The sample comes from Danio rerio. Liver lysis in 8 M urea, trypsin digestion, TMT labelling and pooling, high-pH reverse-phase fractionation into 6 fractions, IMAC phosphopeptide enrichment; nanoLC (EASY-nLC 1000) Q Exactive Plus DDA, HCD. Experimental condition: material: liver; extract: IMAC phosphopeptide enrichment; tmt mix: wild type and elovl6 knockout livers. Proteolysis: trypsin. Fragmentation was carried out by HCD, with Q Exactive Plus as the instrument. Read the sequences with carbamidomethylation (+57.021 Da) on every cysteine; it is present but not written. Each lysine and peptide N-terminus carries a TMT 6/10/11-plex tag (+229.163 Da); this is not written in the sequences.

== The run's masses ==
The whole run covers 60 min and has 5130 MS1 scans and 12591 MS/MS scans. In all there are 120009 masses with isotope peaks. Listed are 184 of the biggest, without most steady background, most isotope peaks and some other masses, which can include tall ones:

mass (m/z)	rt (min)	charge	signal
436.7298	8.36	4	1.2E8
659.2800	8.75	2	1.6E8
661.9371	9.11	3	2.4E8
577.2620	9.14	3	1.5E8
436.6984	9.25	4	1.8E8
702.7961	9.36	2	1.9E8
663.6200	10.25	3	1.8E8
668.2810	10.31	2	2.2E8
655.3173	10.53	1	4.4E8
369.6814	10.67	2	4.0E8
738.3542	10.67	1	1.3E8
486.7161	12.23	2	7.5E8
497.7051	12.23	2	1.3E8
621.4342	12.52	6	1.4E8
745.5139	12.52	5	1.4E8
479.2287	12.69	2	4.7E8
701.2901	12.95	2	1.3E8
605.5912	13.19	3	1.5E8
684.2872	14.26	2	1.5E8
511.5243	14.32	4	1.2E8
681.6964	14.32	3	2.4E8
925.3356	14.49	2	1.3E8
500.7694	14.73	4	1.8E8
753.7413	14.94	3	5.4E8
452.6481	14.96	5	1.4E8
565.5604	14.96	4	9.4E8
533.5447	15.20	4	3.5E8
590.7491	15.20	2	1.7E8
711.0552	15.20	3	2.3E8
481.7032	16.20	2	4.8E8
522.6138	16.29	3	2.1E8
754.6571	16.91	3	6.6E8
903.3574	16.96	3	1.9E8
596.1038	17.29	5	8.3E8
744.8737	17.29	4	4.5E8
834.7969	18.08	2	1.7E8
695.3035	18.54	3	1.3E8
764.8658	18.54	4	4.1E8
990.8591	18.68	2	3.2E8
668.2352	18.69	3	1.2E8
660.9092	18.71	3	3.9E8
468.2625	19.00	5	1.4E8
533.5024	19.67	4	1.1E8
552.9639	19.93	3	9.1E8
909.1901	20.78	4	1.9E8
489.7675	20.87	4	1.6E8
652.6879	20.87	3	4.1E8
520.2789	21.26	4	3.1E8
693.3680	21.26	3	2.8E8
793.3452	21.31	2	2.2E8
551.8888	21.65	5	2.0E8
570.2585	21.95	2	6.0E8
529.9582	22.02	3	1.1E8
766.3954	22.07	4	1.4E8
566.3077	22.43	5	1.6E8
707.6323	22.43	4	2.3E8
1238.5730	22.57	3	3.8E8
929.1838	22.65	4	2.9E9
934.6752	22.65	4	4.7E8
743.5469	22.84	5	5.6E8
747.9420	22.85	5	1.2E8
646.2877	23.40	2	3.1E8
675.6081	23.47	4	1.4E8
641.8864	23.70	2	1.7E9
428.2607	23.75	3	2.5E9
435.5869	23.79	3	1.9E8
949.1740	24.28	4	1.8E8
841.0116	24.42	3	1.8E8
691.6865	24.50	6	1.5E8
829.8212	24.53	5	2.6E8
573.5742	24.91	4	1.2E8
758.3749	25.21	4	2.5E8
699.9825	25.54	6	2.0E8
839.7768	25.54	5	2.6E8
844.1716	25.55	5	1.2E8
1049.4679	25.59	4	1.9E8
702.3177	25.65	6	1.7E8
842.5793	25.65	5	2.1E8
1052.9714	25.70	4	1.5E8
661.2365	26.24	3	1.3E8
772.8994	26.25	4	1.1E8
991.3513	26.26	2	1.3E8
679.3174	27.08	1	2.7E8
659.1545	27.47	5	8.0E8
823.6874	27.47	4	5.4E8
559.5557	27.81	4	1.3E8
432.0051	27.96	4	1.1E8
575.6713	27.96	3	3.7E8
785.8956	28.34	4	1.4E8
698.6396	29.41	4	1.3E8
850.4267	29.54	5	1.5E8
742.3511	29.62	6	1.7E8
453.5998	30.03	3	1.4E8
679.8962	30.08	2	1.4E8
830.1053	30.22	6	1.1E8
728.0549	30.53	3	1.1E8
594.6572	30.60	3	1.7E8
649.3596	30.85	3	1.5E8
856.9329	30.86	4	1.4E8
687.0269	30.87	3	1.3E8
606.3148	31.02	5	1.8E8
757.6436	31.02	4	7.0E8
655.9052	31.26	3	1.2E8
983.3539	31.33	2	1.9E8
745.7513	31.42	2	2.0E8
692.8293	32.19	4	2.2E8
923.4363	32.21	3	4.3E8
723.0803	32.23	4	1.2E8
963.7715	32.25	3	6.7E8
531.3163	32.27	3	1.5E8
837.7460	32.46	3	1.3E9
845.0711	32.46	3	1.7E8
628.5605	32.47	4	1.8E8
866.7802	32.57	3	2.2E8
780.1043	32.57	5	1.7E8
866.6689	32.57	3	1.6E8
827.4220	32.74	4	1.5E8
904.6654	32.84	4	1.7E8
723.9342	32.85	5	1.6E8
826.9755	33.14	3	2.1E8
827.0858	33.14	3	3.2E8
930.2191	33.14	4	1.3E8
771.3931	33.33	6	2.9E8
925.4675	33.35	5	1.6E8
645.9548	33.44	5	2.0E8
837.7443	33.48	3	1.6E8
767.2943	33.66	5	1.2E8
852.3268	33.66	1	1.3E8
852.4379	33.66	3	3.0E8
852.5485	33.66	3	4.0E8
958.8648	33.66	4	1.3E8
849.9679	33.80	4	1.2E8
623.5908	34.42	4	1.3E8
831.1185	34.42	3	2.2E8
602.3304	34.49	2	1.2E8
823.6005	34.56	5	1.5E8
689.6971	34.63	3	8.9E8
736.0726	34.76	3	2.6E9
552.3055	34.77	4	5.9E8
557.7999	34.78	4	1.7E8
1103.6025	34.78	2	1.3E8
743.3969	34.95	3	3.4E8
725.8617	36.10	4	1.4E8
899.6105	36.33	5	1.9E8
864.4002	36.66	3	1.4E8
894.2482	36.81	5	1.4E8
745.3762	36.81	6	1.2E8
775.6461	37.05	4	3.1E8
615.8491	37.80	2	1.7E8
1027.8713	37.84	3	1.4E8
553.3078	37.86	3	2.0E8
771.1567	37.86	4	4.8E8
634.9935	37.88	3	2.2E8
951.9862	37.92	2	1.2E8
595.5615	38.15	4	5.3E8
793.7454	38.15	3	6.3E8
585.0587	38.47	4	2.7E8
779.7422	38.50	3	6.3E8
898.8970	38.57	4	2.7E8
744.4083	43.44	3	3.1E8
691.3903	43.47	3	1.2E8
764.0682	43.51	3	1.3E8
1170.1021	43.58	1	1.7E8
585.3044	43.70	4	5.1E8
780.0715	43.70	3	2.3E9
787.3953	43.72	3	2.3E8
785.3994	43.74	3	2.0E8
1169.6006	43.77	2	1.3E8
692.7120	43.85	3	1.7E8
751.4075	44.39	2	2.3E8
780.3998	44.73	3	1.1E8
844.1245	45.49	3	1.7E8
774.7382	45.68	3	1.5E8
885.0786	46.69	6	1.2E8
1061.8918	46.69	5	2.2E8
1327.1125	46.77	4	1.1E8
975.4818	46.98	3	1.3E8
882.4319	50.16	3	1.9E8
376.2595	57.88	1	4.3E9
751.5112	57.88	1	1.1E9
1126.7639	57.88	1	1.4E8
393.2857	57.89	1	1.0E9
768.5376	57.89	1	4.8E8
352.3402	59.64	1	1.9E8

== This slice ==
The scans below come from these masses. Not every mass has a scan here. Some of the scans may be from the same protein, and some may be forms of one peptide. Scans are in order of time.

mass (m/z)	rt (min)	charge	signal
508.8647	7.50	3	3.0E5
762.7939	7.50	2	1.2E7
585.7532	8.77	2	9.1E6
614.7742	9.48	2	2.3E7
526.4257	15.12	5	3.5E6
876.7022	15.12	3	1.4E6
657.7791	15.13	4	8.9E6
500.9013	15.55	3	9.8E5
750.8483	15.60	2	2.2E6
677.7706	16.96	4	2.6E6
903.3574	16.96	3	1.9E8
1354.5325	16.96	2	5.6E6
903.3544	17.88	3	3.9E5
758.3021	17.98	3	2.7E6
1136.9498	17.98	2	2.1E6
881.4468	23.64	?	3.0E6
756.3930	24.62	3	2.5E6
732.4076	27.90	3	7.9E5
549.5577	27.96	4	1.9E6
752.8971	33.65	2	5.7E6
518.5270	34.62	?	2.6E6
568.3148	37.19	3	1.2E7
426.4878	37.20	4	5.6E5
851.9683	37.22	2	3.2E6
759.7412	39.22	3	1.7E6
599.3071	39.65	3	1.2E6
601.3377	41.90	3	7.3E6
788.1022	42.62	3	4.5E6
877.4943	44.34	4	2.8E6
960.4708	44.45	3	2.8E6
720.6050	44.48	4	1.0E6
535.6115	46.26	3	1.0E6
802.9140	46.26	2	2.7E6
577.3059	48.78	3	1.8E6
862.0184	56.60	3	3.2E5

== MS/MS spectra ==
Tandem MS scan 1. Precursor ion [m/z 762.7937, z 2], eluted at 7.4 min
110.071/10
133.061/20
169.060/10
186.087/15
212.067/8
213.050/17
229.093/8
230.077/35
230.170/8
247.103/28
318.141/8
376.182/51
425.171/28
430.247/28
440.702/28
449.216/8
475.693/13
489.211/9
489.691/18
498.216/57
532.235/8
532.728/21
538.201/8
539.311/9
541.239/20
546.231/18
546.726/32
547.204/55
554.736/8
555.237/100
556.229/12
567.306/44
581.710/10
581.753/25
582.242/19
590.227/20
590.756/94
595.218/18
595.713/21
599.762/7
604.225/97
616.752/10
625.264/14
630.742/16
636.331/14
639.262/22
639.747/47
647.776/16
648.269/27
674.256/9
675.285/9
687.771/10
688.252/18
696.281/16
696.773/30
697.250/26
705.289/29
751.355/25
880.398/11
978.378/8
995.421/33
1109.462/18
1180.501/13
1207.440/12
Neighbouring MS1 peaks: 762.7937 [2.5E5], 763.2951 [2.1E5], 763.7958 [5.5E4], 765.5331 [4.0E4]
Fragment assignments:
| m/z | ion |
|---|---|
| 133.06 | y1 |
| 247.10 | y2 |
| 318.14 | y3 |
| 547.20 | y5 |
| 430.25 | b2 |
| 567.31 | b3 |
| 425.17 | b5^2+ |
| 978.38 | b6 |
| 489.69 | b6^2+ |
| 1207.44 | b8 |
| 604.23 | b8^2+ |
| 639.75 | b9^2+ |
| 696.77 | b10^2+ |
| 229.09 | y2-18 |
| 230.08 | y2-17 |
| 636.33 | b4-98 |
| 751.36 | b5-98 |
| 376.18 | b5-98^2+ |
| 880.40 | b6-98 |
| 440.70 | b6-98^2+ |
| 995.42 | b7-98 |
| 498.22 | b7-98^2+ |
| 538.20 | b7-18^2+ |
| 1109.46 | b8-98 |
| 555.24 | b8-98^2+ |
| 595.22 | b8-18^2+ |
| 595.71 | b8-17^2+ |
| 1180.50 | b9-98 |
| 590.76 | b9-98^2+ |
| 630.74 | b9-18^2+ |
| 647.78 | b10-98^2+ |
| 687.77 | b10-18^2+ |
| 688.25 | b10-17^2+ |
| 539.31 | a3 |
| 186.09 | internal NA |
| 110.07 | H immonium |
| 230.17 | whole tag |
Proposed peptide: AEHS(ph)DEDNANN (secure, 99%)
Source protein: START domain-containing protein 10 (stard10, Q6P0C0)

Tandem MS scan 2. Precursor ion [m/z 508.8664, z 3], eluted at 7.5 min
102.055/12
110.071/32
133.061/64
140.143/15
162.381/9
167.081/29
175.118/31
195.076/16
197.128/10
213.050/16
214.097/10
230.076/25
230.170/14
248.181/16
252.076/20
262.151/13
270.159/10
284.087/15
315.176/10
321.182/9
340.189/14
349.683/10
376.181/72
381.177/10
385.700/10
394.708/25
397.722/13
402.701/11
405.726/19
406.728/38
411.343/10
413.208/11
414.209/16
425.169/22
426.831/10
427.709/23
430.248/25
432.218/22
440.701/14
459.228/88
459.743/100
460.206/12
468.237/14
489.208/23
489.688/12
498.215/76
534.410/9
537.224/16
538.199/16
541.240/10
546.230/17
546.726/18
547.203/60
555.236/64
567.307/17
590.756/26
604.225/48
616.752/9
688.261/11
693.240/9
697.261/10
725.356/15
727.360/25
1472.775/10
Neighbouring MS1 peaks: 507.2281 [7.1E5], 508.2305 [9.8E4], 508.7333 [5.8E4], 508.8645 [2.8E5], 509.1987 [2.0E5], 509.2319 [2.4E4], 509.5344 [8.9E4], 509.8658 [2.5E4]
The same neutral mass as scan 1, at another charge and at about the same time. Recurring here: scan 1's b2, b3, b5^2+, b6^2+, b8^2+, y1 and y5.
Fragment assignments:
| m/z | ion |
|---|---|
| 133.06 | y1 |
| 547.20 | y5 |
| 430.25 | b2 |
| 567.31 | b3 |
| 425.17 | b5^2+ |
| 489.69 | b6^2+ |
| 604.23 | b8^2+ |
| 230.08 | y2-17 |
| 376.18 | b5-98^2+ |
| 440.70 | b6-98^2+ |
| 498.22 | b7-98^2+ |
| 538.20 | b7-18^2+ |
| 555.24 | b8-98^2+ |
| 590.76 | b9-98^2+ |
| 102.06 | E immonium |
| 110.07 | H immonium |
| 230.17 | whole tag |
Proposed peptide: AEHS(ph)DEDNANN (secure, 99%)
Source protein: START domain-containing protein 10 (stard10, Q6P0C0)

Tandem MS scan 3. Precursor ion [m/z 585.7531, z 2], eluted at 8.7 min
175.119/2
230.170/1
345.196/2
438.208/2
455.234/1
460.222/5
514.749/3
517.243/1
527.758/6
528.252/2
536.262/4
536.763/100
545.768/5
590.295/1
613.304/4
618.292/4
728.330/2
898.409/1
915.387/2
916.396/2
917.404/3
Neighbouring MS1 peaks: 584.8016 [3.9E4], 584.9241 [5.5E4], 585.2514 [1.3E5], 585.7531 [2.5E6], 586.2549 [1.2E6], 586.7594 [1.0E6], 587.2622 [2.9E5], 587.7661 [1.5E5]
Fragment assignments:
| m/z | ion |
|---|---|
| 175.12 | y1 |
| 345.20 | b1 |
| 460.22 | b2 |
| 517.24 | b3 |
| 618.29 | b4 |
| 455.23 | y4-98 |
| 613.30 | y6-98 |
| 728.33 | y7-98 |
| 898.41 | b7-98 |
| 590.30 | a4 |
| 536.76 | prec-98^2+ |
| 230.17 | whole tag |
Proposed peptide: DDGTPNS(ph)R (secure, 98%)
Source protein: CD99 antigen-like protein 2 (cd99l2, Q6DBW9)

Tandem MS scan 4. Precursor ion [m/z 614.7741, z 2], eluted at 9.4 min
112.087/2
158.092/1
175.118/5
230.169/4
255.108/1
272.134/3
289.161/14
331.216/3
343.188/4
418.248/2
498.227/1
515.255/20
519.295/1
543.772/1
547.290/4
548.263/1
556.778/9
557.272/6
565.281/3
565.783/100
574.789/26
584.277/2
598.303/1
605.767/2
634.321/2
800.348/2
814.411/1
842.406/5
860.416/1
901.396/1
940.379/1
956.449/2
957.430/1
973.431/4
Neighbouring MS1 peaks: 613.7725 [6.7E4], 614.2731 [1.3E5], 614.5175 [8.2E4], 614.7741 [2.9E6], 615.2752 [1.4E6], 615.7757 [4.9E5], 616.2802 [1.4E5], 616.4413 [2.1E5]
Fragment assignments:
| m/z | ion |
|---|---|
| 175.12 | y1 |
| 289.16 | y2 |
| 515.26 | y4 |
| 331.22 | b1 |
| 418.25 | b2 |
| 547.29 | b3 |
| 940.38 | b6 |
| 158.09 | y1-17 |
| 272.13 | y2-17 |
| 498.23 | y4-17 |
| 584.28 | y5-98 |
| 800.35 | y7-98 |
| 842.41 | b6-98 |
| 956.45 | b7-98 |
| 519.30 | a3 |
| 565.78 | prec-98^2+ |
| 605.77 | prec-18^2+ |
| 112.09 | R-17 immonium |
| 230.17 | whole tag |
Proposed peptide: TSES(ph)PENR (secure, 99%)
Source protein: BCL2-interacting protein 2 (bnip2, F1QHC0)

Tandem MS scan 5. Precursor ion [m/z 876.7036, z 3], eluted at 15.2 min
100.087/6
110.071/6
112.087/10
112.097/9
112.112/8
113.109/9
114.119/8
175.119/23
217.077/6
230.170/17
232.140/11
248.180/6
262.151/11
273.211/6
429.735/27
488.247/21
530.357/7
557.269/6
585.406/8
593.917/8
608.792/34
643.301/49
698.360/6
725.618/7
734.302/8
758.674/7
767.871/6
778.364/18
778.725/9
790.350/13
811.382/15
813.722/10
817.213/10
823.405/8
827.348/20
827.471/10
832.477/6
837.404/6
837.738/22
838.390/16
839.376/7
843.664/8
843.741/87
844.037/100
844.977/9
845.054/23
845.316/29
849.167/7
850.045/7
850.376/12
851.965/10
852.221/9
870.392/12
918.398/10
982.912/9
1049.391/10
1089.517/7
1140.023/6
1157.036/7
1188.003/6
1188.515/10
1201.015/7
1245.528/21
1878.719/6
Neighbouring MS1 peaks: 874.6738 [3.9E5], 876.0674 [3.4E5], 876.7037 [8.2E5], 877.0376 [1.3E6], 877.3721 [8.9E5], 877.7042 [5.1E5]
Fragment assignments:
| m/z | ion |
|---|---|
| 175.12 | y1 |
| 232.14 | y2 |
| 1049.39 | y9 |
| 1245.53 | y11 |
| 429.74 | b6^2+ |
| 608.79 | b9^2+ |
| 790.35 | b12^2+ |
| 643.30 | b10-98^2+ |
| 273.21 | a1 |
| 844.04 | prec-98^3+ |
| 112.09 | R-17 immonium |
| 230.17 | whole tag |
Proposed peptide: AQRASDNEDS(ph)PVEADEDEEGR (probable, 90%)
Source protein: DDRGK domain-containing protein 1 (ddrgk1, Q6P0E5)

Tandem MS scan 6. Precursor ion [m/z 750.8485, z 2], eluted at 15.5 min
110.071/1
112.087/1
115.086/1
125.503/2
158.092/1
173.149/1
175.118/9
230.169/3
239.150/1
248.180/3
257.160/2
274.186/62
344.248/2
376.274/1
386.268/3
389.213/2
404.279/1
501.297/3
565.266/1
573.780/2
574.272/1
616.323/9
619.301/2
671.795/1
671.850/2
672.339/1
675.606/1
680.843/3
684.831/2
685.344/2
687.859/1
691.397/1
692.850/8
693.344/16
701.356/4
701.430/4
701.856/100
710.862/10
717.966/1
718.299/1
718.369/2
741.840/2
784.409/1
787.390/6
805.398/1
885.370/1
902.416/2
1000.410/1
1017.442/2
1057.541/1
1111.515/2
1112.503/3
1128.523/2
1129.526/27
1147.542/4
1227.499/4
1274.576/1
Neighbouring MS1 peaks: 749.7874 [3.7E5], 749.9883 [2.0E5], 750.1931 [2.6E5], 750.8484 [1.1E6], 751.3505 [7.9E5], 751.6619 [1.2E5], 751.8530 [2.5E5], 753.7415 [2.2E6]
Fragment assignments:
| m/z | ion |
|---|---|
| 175.12 | y1 |
| 274.19 | y2 |
| 389.21 | y3 |
| 619.30 | y5 |
| 718.37 | y6 |
| 885.37 | y7 |
| 386.27 | b1 |
| 501.30 | b2 |
| 616.32 | b3 |
| 1227.50 | b8 |
| 158.09 | y1-17 |
| 257.16 | y2-17 |
| 787.39 | y7-98 |
| 902.42 | y8-98 |
| 1017.44 | y9-98 |
| 685.34 | b4-98 |
| 784.41 | b5-98 |
| 1129.53 | b8-98 |
| 565.27 | b8-98^2+ |
| 701.86 | prec-98^2+ |
| 741.84 | prec-18^2+ |
| 112.09 | R-17 immonium |
| 230.17 | whole tag |
Proposed peptide: RDDS(ph)VTEDVR (secure, 99%)
Source protein: Neurobeachin-like protein 2 (nbeal2, E7FAW3)

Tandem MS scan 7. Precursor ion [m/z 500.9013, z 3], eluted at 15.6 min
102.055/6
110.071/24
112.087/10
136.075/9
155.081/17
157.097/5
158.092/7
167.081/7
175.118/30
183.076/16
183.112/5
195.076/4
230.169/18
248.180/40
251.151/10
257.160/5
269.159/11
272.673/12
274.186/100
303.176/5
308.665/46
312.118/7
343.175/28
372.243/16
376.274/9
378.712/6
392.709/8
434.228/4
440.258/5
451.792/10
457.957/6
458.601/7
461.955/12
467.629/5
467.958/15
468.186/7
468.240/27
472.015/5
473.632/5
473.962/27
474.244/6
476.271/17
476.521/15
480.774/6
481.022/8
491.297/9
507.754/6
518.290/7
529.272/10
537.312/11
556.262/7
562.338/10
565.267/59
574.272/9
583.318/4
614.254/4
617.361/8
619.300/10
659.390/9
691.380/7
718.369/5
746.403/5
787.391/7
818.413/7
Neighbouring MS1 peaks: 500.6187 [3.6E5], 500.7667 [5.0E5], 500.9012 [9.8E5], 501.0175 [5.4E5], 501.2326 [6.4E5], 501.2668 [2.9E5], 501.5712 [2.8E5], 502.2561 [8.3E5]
Same neutral mass as scan 6, in a different charge state and at about the same time. Recurring here: that scan's y1, y2, y5 and y6.
Fragment assignments:
| m/z | ion |
|---|---|
| 175.12 | y1 |
| 274.19 | y2 |
| 619.30 | y5 |
| 718.37 | y6 |
| 251.15 | b2^2+ |
| 308.67 | b3^2+ |
| 614.25 | b8^2+ |
| 158.09 | y1-17 |
| 257.16 | y2-17 |
| 787.39 | y7-98 |
| 343.18 | b4-98^2+ |
| 392.71 | b5-98^2+ |
| 507.75 | b7-98^2+ |
| 565.27 | b8-98^2+ |
| 468.24 | prec-98^3+ |
| 102.06 | E immonium |
| 112.09 | R-17 immonium |
| 230.17 | whole tag |
Proposed peptide: RDDS(ph)VTEDVR (secure, 99%)
Source protein: Neurobeachin-like protein 2 (nbeal2, E7FAW3)

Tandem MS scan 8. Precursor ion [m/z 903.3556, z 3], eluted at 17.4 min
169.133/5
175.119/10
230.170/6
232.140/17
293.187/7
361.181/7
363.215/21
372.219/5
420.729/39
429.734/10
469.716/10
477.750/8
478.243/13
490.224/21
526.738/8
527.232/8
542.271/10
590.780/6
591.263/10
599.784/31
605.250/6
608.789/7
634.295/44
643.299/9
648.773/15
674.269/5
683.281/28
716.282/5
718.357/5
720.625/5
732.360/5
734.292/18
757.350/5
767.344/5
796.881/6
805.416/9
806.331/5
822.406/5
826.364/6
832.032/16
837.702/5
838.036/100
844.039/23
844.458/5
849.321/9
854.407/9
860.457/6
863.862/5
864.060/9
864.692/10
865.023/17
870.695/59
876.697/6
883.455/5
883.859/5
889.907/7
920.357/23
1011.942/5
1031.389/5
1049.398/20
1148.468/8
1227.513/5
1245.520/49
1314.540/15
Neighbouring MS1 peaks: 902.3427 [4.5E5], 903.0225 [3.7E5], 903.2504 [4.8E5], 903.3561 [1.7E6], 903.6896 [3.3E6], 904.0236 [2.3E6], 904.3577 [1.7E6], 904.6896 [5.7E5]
Relative to scan 5, this peptide measures about 79.96 Da heavier. Recurring here: scan 5's y1, y2, y9 and y11. Moved by the same mass, divided by the ion's charge: scan 5's b6^2+ to 469.72, b9^2+ to 648.77.
Fragment assignments:
| m/z | ion |
|---|---|
| 175.12 | y1 |
| 232.14 | y2 |
| 361.18 | y3 |
| 490.22 | y4 |
| 605.25 | y5 |
| 734.29 | y6 |
| 849.32 | y7 |
| 920.36 | y8 |
| 1049.40 | y9 |
| 1148.47 | y10 |
| 1245.52 | y11 |
| 293.19 | b3^2+ |
| 469.72 | b6^2+ |
| 526.74 | b7^2+ |
| 591.26 | b8^2+ |
| 648.77 | b9^2+ |
| 716.28 | y6-18 |
| 1031.39 | y9-18 |
| 1227.51 | y11-18 |
| 1314.54 | y12-98 |
| 363.22 | b5-98^2+ |
| 420.73 | b6-98^2+ |
| 477.75 | b7-98^2+ |
| 542.27 | b8-98^2+ |
| 599.78 | b9-98^2+ |
| 683.28 | b10-98^2+ |
| 870.70 | prec-98^3+ |
| 230.17 | whole tag |
Proposed peptide: AQRAS(ph)DNEDS(ph)PVEADEDEEGR (secure, 99%)
Source protein: DDRGK domain-containing protein 1 (ddrgk1, Q6P0E5)

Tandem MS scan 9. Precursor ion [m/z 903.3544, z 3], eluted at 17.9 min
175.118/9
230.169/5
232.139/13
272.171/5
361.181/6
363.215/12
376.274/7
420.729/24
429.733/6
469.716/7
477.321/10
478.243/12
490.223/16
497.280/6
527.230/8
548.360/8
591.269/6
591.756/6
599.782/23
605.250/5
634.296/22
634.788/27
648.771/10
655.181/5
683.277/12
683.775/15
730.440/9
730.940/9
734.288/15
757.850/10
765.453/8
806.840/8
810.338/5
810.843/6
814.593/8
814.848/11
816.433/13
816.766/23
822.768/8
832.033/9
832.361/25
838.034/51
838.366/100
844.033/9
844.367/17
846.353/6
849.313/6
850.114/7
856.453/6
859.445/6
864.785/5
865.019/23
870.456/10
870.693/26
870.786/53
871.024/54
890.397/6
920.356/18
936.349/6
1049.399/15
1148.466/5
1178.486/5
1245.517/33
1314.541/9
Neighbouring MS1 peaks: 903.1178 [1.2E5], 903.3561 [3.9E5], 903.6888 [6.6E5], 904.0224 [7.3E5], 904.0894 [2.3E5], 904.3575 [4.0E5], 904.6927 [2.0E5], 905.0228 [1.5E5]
Same precursor as scan 8. Shared peaks include that scan's y4, y5, y6, y7, y8, y9, y10 and y11.
Fragment assignments:
| m/z | ion |
|---|---|
| 175.12 | y1 |
| 232.14 | y2 |
| 361.18 | y3 |
| 490.22 | y4 |
| 605.25 | y5 |
| 734.29 | y6 |
| 849.31 | y7 |
| 920.36 | y8 |
| 1049.40 | y9 |
| 1148.47 | y10 |
| 1245.52 | y11 |
| 469.72 | b6^2+ |
| 648.77 | b9^2+ |
| 1314.54 | y12-98 |
| 363.22 | b5-98^2+ |
| 420.73 | b6-98^2+ |
| 599.78 | b9-98^2+ |
| 683.28 | b10-98^2+ |
| 870.69 | prec-98^3+ |
| 230.17 | whole tag |
| 683.78 | b10-98^2+ 13C |
| 871.02 | prec-98^3+ 13C |
Proposed peptide: AQRAS(ph)DNEDS(ph)PVEADEDEEGR (secure, 99%)
Source protein: DDRGK domain-containing protein 1 (ddrgk1, Q6P0E5)

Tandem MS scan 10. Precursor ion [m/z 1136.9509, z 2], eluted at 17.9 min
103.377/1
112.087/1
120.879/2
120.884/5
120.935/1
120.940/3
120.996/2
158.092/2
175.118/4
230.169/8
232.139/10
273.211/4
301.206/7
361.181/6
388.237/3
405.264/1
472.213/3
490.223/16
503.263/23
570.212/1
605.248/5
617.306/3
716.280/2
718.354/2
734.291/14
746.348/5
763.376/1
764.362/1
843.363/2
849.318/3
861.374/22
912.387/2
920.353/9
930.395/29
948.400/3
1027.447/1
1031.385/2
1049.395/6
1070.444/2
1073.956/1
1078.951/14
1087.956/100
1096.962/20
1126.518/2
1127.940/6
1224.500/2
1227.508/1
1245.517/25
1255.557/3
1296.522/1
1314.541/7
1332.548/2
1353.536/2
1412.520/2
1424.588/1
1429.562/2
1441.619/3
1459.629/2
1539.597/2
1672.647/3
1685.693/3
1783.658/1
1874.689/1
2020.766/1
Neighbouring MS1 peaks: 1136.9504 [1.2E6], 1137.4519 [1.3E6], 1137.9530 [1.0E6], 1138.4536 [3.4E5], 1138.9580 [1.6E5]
Against scan 5, the neutral mass is about 355.20 Da lighter. The peaks in common include scan 5's y1, y2, y9 and y11.
Fragment assignments:
| m/z | ion |
|---|---|
| 175.12 | y1 |
| 232.14 | y2 |
| 361.18 | y3 |
| 490.22 | y4 |
| 605.25 | y5 |
| 734.29 | y6 |
| 849.32 | y7 |
| 920.35 | y8 |
| 1049.40 | y9 |
| 1245.52 | y11 |
| 1412.52 | y12 |
| 301.21 | b1 |
| 388.24 | b2 |
| 503.26 | b3 |
| 617.31 | b4 |
| 746.35 | b5 |
| 861.37 | b6 |
| 1224.50 | b9 |
| 1353.54 | b10 |
| 1539.60 | b12 |
| 1783.66 | b14 |
| 158.09 | y1-17 |
| 472.21 | y4-18 |
| 716.28 | y6-18 |
| 1031.39 | y9-18 |
| 1227.51 | y11-18 |
| 1314.54 | y12-98 |
| 1429.56 | y13-98 |
| 1672.65 | y15-98 |
| 843.36 | b6-18 |
| 930.40 | b7-98 |
| 1027.45 | b8-98 |
| 1126.52 | b9-98 |
| 1255.56 | b10-98 |
| 1441.62 | b12-98 |
| 1685.69 | b14-98 |
| 273.21 | a1 |
| 718.35 | a5 |
| 1087.96 | prec-98^2+ |
| 1127.94 | prec-18^2+ |
| 112.09 | R-17 immonium |
| 230.17 | whole tag |
Proposed peptide: ASDNEDS(ph)PVEADEDEEGR (secure, 99%)
Source protein: DDRGK domain-containing protein 1 (ddrgk1, Q6P0E5)

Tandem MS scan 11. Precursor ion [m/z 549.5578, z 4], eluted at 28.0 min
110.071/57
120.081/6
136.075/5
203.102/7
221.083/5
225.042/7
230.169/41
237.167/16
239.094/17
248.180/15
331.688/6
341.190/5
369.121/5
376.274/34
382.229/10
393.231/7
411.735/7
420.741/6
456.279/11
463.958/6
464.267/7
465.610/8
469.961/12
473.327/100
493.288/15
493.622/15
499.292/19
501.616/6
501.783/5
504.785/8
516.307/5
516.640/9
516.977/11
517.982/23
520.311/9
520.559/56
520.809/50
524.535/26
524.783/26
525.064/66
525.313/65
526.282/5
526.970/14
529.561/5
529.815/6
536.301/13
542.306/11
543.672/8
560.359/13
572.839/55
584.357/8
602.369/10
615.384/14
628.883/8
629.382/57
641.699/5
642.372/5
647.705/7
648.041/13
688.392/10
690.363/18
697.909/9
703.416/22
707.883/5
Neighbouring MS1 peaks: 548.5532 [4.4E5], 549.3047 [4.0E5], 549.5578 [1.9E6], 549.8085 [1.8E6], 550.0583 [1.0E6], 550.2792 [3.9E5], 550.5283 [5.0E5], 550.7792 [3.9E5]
Fragment assignments:
| m/z | ion |
|---|---|
| 376.27 | y1 |
| 473.33 | y2 |
| 237.17 | y2^2+ |
| 602.37 | y3 |
| 703.42 | y4 |
| 420.74 | y5^2+ |
| 469.96 | y8^3+ |
| 393.23 | b1 |
| 584.36 | y3-18 |
| 411.74 | y5-18^2+ |
| 690.36 | b4-98 |
| 572.84 | b6-98^2+ |
| 629.38 | b7-98^2+ |
| 697.91 | b8-98^2+ |
| 525.06 | prec-98^4+ |
| 110.07 | H immonium |
| 136.08 | Y immonium |
| 230.17 | whole tag |
| 525.31 | prec-98^4+ 13C |
Proposed peptide: YVS(ph)EPKIHTEPK (secure, 99%)
Source protein: Intermembrane lipid transfer protein VPS13C isoform X1 (vps13c, A0A8M9P9K9)

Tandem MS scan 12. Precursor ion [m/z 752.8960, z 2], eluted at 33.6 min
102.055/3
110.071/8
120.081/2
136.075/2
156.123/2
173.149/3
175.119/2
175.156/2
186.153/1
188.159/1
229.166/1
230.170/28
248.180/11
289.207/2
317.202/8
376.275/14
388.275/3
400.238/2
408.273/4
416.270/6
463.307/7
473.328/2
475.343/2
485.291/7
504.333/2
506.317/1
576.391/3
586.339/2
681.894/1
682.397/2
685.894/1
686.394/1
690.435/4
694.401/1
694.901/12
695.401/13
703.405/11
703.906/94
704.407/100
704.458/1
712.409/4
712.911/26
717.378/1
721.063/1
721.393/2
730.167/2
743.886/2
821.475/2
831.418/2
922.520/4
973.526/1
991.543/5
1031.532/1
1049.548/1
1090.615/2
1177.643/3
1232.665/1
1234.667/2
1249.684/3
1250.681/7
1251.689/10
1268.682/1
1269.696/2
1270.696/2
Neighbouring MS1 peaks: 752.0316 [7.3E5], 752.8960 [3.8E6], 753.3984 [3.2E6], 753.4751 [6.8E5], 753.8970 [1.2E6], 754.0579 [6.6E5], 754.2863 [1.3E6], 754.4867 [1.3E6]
Fragment assignments:
| m/z | ion |
|---|---|
| 376.28 | y1 |
| 463.31 | y2 |
| 576.39 | y3 |
| 690.44 | y4 |
| 821.48 | y5 |
| 922.52 | y6 |
| 317.20 | b1 |
| 416.27 | b2 |
| 991.54 | y7-98 |
| 1090.62 | y8-98 |
| 485.29 | b3-98 |
| 586.34 | b4-98 |
| 717.38 | b5-98 |
| 831.42 | b6-98 |
| 1031.53 | b8-98 |
| 289.21 | a1 |
| 388.28 | a2 |
| 703.91 | prec-98^2+ |
| 743.89 | prec-18^2+ |
| 230.17 | whole tag |
| 704.41 | prec-98^2+ 13C |
Proposed peptide: SVS(ph)TMNLSK (secure, 98%)
Source protein: Ensconsin isoform X1 (map7b, A0AB32TG86)

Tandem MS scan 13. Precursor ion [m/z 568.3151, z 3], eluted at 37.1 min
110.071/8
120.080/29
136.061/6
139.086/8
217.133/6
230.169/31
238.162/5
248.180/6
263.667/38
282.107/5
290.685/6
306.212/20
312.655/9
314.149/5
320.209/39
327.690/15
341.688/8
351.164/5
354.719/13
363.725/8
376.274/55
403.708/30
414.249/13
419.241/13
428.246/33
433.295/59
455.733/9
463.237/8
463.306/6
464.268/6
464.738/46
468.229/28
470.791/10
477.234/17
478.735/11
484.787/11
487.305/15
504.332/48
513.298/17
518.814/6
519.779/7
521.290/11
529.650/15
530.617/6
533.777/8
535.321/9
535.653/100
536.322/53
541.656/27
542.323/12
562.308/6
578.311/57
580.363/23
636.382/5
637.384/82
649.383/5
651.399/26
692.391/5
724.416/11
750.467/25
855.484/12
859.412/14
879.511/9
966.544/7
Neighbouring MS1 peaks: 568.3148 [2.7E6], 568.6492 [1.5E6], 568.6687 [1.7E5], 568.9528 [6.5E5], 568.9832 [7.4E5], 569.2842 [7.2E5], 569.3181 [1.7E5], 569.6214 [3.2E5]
Fragment assignments:
| m/z | ion |
|---|---|
| 376.27 | y1 |
| 433.30 | y2 |
| 580.36 | y3 |
| 290.69 | y3^2+ |
| 637.38 | y4 |
| 750.47 | y5 |
| 879.51 | y6 |
| 966.54 | y7 |
| 312.66 | b3^2+ |
| 477.23 | b6^2+ |
| 533.78 | b7^2+ |
| 263.67 | b3-98^2+ |
| 320.21 | b4-98^2+ |
| 363.73 | b5-98^2+ |
| 403.71 | b5-18^2+ |
| 855.48 | b6-98 |
| 428.25 | b6-98^2+ |
| 468.23 | b6-18^2+ |
| 484.79 | b7-98^2+ |
| 513.30 | b8-98^2+ |
| 535.65 | prec-98^3+ |
| 562.31 | prec-18^3+ |
| 120.08 | F immonium |
| 230.17 | whole tag |
Proposed peptide: RAS(ph)LSEIGFGK (secure, 99%)
Source protein: cyclin-dependent kinase (cdk17, Q5RHX9)

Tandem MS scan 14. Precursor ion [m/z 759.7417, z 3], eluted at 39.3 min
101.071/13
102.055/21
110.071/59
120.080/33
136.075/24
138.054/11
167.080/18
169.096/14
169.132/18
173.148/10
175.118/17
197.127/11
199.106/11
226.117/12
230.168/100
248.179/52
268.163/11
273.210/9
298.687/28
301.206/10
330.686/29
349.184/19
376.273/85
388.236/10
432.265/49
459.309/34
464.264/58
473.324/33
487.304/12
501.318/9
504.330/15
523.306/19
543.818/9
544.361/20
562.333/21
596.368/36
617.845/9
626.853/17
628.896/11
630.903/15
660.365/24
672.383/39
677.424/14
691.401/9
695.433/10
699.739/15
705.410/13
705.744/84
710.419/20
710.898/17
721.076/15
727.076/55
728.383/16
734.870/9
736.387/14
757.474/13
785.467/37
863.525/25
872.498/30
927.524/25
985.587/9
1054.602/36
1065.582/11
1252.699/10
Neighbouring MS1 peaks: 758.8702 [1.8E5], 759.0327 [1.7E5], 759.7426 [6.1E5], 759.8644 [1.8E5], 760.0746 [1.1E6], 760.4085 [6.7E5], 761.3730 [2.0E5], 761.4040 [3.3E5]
Fragment assignments:
| m/z | ion |
|---|---|
| 376.27 | y1 |
| 523.31 | y2 |
| 660.37 | y3 |
| 330.69 | y3^2+ |
| 927.52 | y6 |
| 464.26 | y6^2+ |
| 301.21 | b1 |
| 388.24 | b2 |
| 501.32 | b3 |
| 672.38 | b5 |
| 785.47 | b6 |
| 872.50 | b7 |
| 985.59 | b8 |
| 459.31 | y2-64 |
| 596.37 | y3-64 |
| 298.69 | y3-64^2+ |
| 695.43 | y4-64 |
| 863.53 | y6-64 |
| 432.27 | y6-64^2+ |
| 1054.60 | b9-98 |
| 1252.70 | b11-98 |
| 273.21 | a1 |
| 473.32 | a3 |
| 757.47 | a6 |
| 727.08 | prec-98^3+ |
| 268.16 | internal PAV |
| 110.07 | H immonium |
| 230.17 | whole tag |
Proposed peptide: ASIGNISLS(ph)PTPAVHM(ox)K (favoured, 70%); else ASIGNISLSPT(ph)PAVHM(ox)K (outside chance, 25%)
Positional isomers that this scan does not fully resolve.
Source protein: F-BAR domain only protein 2 (fcho2, Q502I9)

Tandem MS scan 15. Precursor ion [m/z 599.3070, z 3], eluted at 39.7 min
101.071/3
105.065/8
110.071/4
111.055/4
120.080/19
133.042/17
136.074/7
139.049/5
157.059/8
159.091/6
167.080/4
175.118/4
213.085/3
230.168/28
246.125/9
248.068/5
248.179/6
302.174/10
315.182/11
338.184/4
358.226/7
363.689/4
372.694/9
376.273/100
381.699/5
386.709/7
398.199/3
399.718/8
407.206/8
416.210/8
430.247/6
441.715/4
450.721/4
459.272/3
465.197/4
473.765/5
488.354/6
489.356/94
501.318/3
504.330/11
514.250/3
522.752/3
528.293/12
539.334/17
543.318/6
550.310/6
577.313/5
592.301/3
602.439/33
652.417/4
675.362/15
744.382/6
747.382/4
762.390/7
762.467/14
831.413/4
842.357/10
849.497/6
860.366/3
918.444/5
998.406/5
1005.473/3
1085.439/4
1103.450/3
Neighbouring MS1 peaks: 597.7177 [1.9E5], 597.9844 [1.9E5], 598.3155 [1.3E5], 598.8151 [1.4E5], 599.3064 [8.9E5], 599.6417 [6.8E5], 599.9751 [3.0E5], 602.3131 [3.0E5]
Fragment assignments:
| m/z | ion |
|---|---|
| 376.27 | y1 |
| 489.36 | y2 |
| 602.44 | y3 |
| 762.47 | y4 |
| 849.50 | y5 |
| 358.23 | b1 |
| 459.27 | b2 |
| 860.37 | b5 |
| 528.29 | b3-98 |
| 675.36 | b4-98 |
| 762.39 | b5-98 |
| 842.36 | b5-18 |
| 248.07 | internal SC |
| 101.07 | Q immonium |
| 120.08 | F immonium |
| 133.04 | C(cam) immonium |
| 230.17 | whole tag |
Proposed peptide: QTS(ph)FSSSCLLK (secure, 98%)
Source protein: Ensconsin isoform X1 (map7b, A0AB32TG86)

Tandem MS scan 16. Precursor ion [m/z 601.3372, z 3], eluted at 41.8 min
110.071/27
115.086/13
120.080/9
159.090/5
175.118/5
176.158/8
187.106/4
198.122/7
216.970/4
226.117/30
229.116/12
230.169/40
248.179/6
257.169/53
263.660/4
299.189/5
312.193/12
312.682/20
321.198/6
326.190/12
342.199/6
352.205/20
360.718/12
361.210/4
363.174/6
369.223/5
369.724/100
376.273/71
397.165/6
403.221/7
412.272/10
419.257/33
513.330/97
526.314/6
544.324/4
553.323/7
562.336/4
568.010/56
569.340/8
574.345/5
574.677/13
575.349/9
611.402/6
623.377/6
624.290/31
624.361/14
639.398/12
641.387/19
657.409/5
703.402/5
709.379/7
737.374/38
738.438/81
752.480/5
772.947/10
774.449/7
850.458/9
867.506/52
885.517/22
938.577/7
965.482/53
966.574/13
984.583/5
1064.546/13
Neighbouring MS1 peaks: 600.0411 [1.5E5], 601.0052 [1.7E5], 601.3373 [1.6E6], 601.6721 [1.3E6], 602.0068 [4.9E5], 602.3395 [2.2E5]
Fragment assignments:
| m/z | ion |
|---|---|
| 376.27 | y1 |
| 513.33 | y2 |
| 257.17 | y2^2+ |
| 641.39 | y3 |
| 321.20 | y3^2+ |
| 738.44 | y4 |
| 369.72 | y4^2+ |
| 419.26 | y5^2+ |
| 397.17 | b1 |
| 624.29 | b3 |
| 737.37 | b4 |
| 850.46 | b5 |
| 965.48 | b6 |
| 1064.55 | b7 |
| 623.38 | y3-18 |
| 624.36 | y3-17 |
| 312.68 | y3-17^2+ |
| 361.21 | y4-17^2+ |
| 412.27 | b2-98 |
| 526.31 | b3-98 |
| 639.40 | b4-98 |
| 752.48 | b5-98 |
| 867.51 | b6-98 |
| 966.57 | b7-98 |
| 709.38 | a4 |
| 198.12 | internal PQ-28 |
| 226.12 | internal PQ |
| 229.12 | internal LD |
| 342.20 | internal LLD |
| 363.17 | internal PQH |
| 110.07 | H immonium |
| 230.17 | whole tag |
Proposed peptide: S(ph)LNLLDVPQHK (secure, 99%)
Source protein: Phosphorylase b kinase regulatory subunit (phka2, A0A8M9QI67)

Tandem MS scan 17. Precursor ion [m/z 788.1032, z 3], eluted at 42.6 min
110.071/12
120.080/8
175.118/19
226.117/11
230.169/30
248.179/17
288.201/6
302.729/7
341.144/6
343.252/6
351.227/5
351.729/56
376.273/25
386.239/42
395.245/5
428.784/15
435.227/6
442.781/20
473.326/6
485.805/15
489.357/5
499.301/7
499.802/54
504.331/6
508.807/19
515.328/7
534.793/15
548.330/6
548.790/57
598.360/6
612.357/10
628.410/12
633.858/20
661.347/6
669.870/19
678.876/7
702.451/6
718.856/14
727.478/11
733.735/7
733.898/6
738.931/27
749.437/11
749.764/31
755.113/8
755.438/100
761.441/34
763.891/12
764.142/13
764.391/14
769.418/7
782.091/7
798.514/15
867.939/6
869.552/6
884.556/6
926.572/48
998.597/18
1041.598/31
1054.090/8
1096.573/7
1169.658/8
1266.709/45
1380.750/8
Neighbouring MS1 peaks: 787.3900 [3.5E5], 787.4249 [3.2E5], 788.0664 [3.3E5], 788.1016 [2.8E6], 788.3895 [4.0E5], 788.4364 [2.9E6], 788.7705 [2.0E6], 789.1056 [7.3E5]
Fragment assignments: none made
Proposed peptide: not identified

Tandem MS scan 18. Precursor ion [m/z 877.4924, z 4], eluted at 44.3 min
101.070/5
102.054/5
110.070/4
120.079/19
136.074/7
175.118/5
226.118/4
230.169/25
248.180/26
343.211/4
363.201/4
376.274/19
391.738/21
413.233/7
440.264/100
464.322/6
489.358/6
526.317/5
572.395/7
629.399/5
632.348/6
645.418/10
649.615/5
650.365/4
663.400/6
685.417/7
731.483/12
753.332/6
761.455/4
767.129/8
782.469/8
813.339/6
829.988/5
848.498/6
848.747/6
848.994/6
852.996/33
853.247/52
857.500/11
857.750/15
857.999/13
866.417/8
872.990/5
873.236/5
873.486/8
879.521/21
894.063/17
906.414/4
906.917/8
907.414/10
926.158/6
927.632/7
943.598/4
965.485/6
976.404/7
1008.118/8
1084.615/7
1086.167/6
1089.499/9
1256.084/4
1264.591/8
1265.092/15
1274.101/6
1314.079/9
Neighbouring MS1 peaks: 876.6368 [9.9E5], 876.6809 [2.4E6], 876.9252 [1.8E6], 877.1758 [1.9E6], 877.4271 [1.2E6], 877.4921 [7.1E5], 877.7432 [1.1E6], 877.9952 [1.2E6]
Fragment assignments:
| m/z | ion |
|---|---|
| 376.27 | y1 |
| 489.36 | y2 |
| 731.48 | y4 |
| 894.06 | y9^2+ |
| 943.60 | y10^2+ |
| 629.40 | y10^3+ |
| 1008.12 | y11^2+ |
| 1086.17 | y13^2+ |
| 767.13 | y14^3+ |
| 753.33 | b4 |
| 866.42 | b5 |
| 965.49 | b6 |
| 926.16 | b18^3+ |
| 413.23 | b2-98 |
| 526.32 | b3-98 |
| 853.00 | prec-98^4+ |
| 872.99 | prec-18^4+ |
| 873.24 | prec-17^4+ |
| 101.07 | Q immonium |
| 102.05 | E immonium |
| 230.17 | whole tag |
| 853.25 | prec-98^4+ 13C |
| 873.49 | prec-17^4+ 13C |
Proposed peptide: NS(ph)LELVQDQGVEVPKKEDLELK (secure, 99%)
Source protein: Solute carrier family 38 member 10 isoform X2 (slc38a10, A0A8M6Z226)

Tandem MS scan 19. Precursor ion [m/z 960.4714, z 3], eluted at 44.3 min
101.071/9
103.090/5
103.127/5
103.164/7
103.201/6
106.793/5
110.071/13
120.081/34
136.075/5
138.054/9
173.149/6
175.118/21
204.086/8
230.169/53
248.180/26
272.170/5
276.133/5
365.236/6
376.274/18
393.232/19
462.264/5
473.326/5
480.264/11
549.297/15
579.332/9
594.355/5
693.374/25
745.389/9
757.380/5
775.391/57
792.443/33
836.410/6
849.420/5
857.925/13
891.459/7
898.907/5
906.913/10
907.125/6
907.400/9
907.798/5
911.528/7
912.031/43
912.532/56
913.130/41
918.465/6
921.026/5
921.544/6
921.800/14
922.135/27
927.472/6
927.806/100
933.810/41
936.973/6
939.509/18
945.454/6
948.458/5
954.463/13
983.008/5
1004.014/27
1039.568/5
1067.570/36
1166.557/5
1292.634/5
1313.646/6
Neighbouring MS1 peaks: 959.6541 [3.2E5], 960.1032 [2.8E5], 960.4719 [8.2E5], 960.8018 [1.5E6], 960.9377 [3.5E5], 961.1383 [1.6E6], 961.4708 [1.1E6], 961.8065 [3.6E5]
Fragment assignments:
| m/z | ion |
|---|---|
| 175.12 | y1 |
| 462.26 | y4 |
| 549.30 | y5 |
| 775.39 | y7 |
| 906.91 | y16^2+ |
| 393.23 | b1 |
| 480.26 | b2 |
| 579.33 | b3 |
| 693.37 | b4 |
| 792.44 | b5 |
| 939.51 | b6 |
| 1067.57 | b7 |
| 757.38 | y7-18 |
| 945.45 | y9-98 |
| 857.93 | y16-98^2+ |
| 1004.01 | b16-98^2+ |
| 365.24 | a1 |
| 1039.57 | a7 |
| 927.81 | prec-98^3+ |
| 954.46 | prec-18^3+ |
| 276.13 | internal FQ |
| 101.07 | Q immonium |
| 120.08 | F immonium |
| 136.08 | Y immonium |
| 230.17 | whole tag |
Proposed peptide: YSVNVFQPPFQSGRTS(ph)PESSLSR (probable, 95%)
Source protein: ubiquitinyl hydrolase 1 (usp19, A0A8M2B997)

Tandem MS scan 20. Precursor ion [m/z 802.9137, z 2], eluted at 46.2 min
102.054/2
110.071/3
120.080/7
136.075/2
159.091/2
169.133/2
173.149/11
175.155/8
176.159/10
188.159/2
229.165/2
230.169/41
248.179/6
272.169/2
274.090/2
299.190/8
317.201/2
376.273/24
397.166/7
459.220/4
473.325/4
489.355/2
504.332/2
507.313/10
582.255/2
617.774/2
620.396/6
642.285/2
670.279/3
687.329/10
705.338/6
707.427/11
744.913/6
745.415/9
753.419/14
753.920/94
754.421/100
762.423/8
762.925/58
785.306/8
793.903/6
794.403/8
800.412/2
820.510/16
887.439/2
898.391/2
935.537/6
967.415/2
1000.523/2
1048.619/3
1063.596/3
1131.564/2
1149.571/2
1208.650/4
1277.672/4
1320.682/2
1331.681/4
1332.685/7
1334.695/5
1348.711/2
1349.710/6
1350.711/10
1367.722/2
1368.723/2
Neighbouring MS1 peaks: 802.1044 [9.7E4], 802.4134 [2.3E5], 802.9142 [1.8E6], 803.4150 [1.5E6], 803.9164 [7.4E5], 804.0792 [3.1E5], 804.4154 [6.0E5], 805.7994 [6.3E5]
Fragment assignments:
| m/z | ion |
|---|---|
| 376.27 | y1 |
| 507.31 | y2 |
| 620.40 | y3 |
| 707.43 | y4 |
| 820.51 | y5 |
| 935.54 | y6 |
| 1048.62 | y7 |
| 1208.65 | y8 |
| 397.17 | b1 |
| 670.28 | b3 |
| 785.31 | b4 |
| 898.39 | b5 |
| 459.22 | b2-98 |
| 687.33 | b4-98 |
| 800.41 | b5-98 |
| 887.44 | b6-98 |
| 967.42 | b6-18 |
| 1000.52 | b7-98 |
| 1131.56 | b8-98 |
| 642.29 | a3 |
| 753.92 | prec-98^2+ |
| 793.90 | prec-18^2+ |
| 230.17 | whole tag |
| 754.42 | prec-98^2+ 13C |
| 794.40 | prec-18^2+ 13C |
Proposed peptide: S(ph)CLDLSLMK (secure, 99%)
Source protein: Metastasis-associated in colon cancer protein 1 isoform X1 (macc1, A0AB32T3T1)

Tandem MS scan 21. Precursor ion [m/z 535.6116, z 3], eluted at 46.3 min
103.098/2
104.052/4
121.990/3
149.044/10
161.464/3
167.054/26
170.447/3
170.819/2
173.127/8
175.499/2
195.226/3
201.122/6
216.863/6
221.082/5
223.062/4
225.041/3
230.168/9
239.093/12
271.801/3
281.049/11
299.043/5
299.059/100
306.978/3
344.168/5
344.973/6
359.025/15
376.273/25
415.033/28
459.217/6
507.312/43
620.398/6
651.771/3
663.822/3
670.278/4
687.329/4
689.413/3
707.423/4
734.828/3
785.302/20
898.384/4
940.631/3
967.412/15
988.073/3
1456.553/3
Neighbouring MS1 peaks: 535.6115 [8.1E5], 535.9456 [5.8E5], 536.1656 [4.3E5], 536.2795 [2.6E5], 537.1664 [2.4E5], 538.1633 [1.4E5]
The same neutral mass as scan 20, in a different charge state and at about the same time. Shared peaks include that scan's b3, b4, b5, y1, y2, y3 and y4.
Fragment assignments:
| m/z | ion |
|---|---|
| 376.27 | y1 |
| 507.31 | y2 |
| 620.40 | y3 |
| 707.42 | y4 |
| 670.28 | b3 |
| 785.30 | b4 |
| 898.38 | b5 |
| 689.41 | y4-18 |
| 459.22 | b2-98 |
| 687.33 | b4-98 |
| 967.41 | b6-18 |
| 104.05 | M immonium |
| 230.17 | whole tag |
Proposed peptide: S(ph)CLDLSLMK (secure, 99%)
Source protein: Metastasis-associated in colon cancer protein 1 isoform X1 (macc1, A0AB32T3T1)

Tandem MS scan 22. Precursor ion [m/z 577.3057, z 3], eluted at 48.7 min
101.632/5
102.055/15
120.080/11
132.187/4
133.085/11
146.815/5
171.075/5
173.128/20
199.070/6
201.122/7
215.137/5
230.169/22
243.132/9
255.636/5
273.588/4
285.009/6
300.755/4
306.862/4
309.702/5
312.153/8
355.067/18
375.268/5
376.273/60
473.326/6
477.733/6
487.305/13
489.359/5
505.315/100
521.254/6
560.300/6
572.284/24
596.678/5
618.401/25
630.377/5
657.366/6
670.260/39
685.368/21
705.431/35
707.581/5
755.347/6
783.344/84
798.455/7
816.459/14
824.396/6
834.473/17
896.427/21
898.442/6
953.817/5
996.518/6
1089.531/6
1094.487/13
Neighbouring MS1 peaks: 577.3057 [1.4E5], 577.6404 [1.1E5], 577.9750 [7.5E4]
Fragment assignments:
| m/z | ion |
|---|---|
| 376.27 | y1 |
| 505.32 | y2 |
| 618.40 | y3 |
| 309.70 | y3^2+ |
| 705.43 | y4 |
| 834.47 | y5 |
| 670.26 | b4 |
| 783.34 | b5 |
| 896.43 | b6 |
| 487.31 | y2-18 |
| 816.46 | y5-18 |
| 572.28 | b4-98 |
| 685.37 | b5-98 |
| 798.46 | b6-98 |
| 1094.49 | b8-18 |
| 755.35 | a5 |
| 173.13 | internal SL-28 |
| 201.12 | internal SL |
| 215.14 | internal LE-28 |
| 243.13 | internal LE |
| 102.06 | E immonium |
| 230.17 | whole tag |
Proposed peptide: SAS(ph)DILESLEK (favoured, 65%); else S(ph)ASDILESLEK (outside chance, 30%)
Positional isomers that this scan does not fully resolve.
Source protein: Metastasis-associated in colon cancer protein 1 isoform X1 (macc1, A0AB32T3T1)

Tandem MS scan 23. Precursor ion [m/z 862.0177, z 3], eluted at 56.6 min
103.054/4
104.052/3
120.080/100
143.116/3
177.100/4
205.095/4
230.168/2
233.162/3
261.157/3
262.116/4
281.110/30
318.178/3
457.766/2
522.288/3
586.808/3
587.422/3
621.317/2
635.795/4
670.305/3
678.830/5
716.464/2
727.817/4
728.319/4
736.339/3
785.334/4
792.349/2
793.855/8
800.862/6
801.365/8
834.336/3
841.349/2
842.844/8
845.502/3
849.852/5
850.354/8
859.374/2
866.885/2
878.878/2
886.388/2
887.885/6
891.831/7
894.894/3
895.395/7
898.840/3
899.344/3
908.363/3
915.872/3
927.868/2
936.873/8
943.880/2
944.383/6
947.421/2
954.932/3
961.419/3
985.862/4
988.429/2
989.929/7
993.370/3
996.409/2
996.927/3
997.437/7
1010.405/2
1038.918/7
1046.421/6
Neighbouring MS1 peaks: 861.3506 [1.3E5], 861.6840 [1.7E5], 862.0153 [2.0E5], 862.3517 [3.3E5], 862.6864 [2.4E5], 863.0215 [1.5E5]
Fragment assignments:
| m/z | ion |
|---|---|
| 281.11 | y2 |
| 587.42 | b1 |
| 716.46 | b2 |
| 845.50 | b3 |
| 635.80 | b6^2+ |
| 898.84 | b10^2+ |
| 457.77 | b4-98^2+ |
| 522.29 | b5-98^2+ |
| 586.81 | b6-98^2+ |
| 670.31 | b7-98^2+ |
| 727.82 | b8-98^2+ |
| 849.85 | b10-98^2+ |
| 943.88 | b12-98^2+ |
| 177.10 | internal GF-28 |
| 205.10 | internal GF |
| 233.16 | internal LF-28 |
| 261.16 | internal LF |
| 262.12 | internal GFG |
| 318.18 | internal FGL |
| 104.05 | M immonium |
| 120.08 | F immonium |
| 230.17 | whole tag |
| 728.32 | b8-98^2+ 13C |
| 850.35 | b10-98^2+ 13C |
| 899.34 | b10^2+ 13C |
| 944.38 | b12-98^2+ 13C |
Proposed peptide: KEES(ph)EES(ph)DEDMGFGLFD selected as M+2 (secure, 99%)
Source protein: 60S acidic ribosomal protein P0 (rplp0, Q6P5K3)

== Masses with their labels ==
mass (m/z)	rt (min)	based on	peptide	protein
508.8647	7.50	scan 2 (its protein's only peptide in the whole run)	AEHS(ph)DEDNANN	stard10 (rests on one peptide)
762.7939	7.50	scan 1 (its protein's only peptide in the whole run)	AEHS(ph)DEDNANN	stard10 (rests on one peptide)
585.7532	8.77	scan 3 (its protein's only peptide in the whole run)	DDGTPNS(ph)R	cd99l2 (rests on one peptide)
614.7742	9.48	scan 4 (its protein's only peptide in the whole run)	TSES(ph)PENR	bnip2 (rests on one peptide)
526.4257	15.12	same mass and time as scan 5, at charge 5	AQRASDNEDS(ph)PVEADEDEEGR	ddrgk1
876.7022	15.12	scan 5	AQRASDNEDS(ph)PVEADEDEEGR	ddrgk1
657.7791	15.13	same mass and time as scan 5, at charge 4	AQRASDNEDS(ph)PVEADEDEEGR	ddrgk1
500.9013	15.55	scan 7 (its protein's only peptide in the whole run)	RDDS(ph)VTEDVR	nbeal2 (rests on one peptide)
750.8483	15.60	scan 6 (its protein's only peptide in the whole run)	RDDS(ph)VTEDVR	nbeal2 (rests on one peptide)
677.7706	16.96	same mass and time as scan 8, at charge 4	AQRAS(ph)DNEDS(ph)PVEADEDEEGR	ddrgk1
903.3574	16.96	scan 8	AQRAS(ph)DNEDS(ph)PVEADEDEEGR	ddrgk1
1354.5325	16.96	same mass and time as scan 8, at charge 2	AQRAS(ph)DNEDS(ph)PVEADEDEEGR	ddrgk1
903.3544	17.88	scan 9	AQRAS(ph)DNEDS(ph)PVEADEDEEGR	ddrgk1
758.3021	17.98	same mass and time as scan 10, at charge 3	ASDNEDS(ph)PVEADEDEEGR	ddrgk1
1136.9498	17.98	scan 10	ASDNEDS(ph)PVEADEDEEGR	ddrgk1
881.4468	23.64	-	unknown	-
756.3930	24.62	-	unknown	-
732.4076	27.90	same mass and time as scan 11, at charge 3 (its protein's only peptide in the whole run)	YVS(ph)EPKIHTEPK	vps13c (rests on one peptide)
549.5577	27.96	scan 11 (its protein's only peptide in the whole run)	YVS(ph)EPKIHTEPK	vps13c (rests on one peptide)
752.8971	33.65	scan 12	SVS(ph)TMNLSK	map7b
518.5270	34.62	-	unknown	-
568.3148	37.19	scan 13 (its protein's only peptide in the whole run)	RAS(ph)LSEIGFGK	cdk17 (rests on one peptide)
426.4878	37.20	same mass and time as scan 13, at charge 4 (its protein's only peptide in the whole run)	RAS(ph)LSEIGFGK	cdk17 (rests on one peptide)
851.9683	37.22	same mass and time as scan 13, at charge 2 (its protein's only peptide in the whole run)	RAS(ph)LSEIGFGK	cdk17 (rests on one peptide)
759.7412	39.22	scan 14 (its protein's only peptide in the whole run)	ASIGNISLS(ph)PTPAVHM(ox)K (site uncertain)	fcho2 (rests on one peptide)
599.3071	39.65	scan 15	QTS(ph)FSSSCLLK	map7b
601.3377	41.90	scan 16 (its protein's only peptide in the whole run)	S(ph)LNLLDVPQHK	phka2 (rests on one peptide)
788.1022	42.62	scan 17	unknown	-
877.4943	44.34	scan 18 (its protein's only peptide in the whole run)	NS(ph)LELVQDQGVEVPKKEDLELK	slc38a10 (rests on one peptide)
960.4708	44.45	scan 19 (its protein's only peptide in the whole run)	YSVNVFQPPFQSGRTS(ph)PESSLSR	usp19 (rests on one peptide)
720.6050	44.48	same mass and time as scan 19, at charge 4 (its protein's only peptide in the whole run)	YSVNVFQPPFQSGRTS(ph)PESSLSR	usp19 (rests on one peptide)
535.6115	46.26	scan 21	S(ph)CLDLSLMK	macc1
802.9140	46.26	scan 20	S(ph)CLDLSLMK	macc1
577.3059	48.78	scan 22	SAS(ph)DILESLEK (site uncertain)	macc1
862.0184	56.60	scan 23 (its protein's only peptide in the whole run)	KEES(ph)EES(ph)DEDMGFGLFD selected as M+2	rplp0 (rests on one peptide)

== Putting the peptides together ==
- Scans 5, 8, 9 and 10: 2 peptides of DDRGK domain-containing protein 1 (ddrgk1, Q6P0E5). These scans cover residues 72-92 of its 300 residues.
- Scans 12 and 15: 2 peptides of Ensconsin isoform X1 (map7b, A0AB32TG86). These scans cover residues 238-246 and 274-284 of its 822 residues.
- Scans 20, 21 and 22: 2 peptides of Metastasis-associated in colon cancer protein 1 isoform X1 (macc1, A0AB32T3T1). These scans cover residues 140-150 and 193-201 of its 857 residues.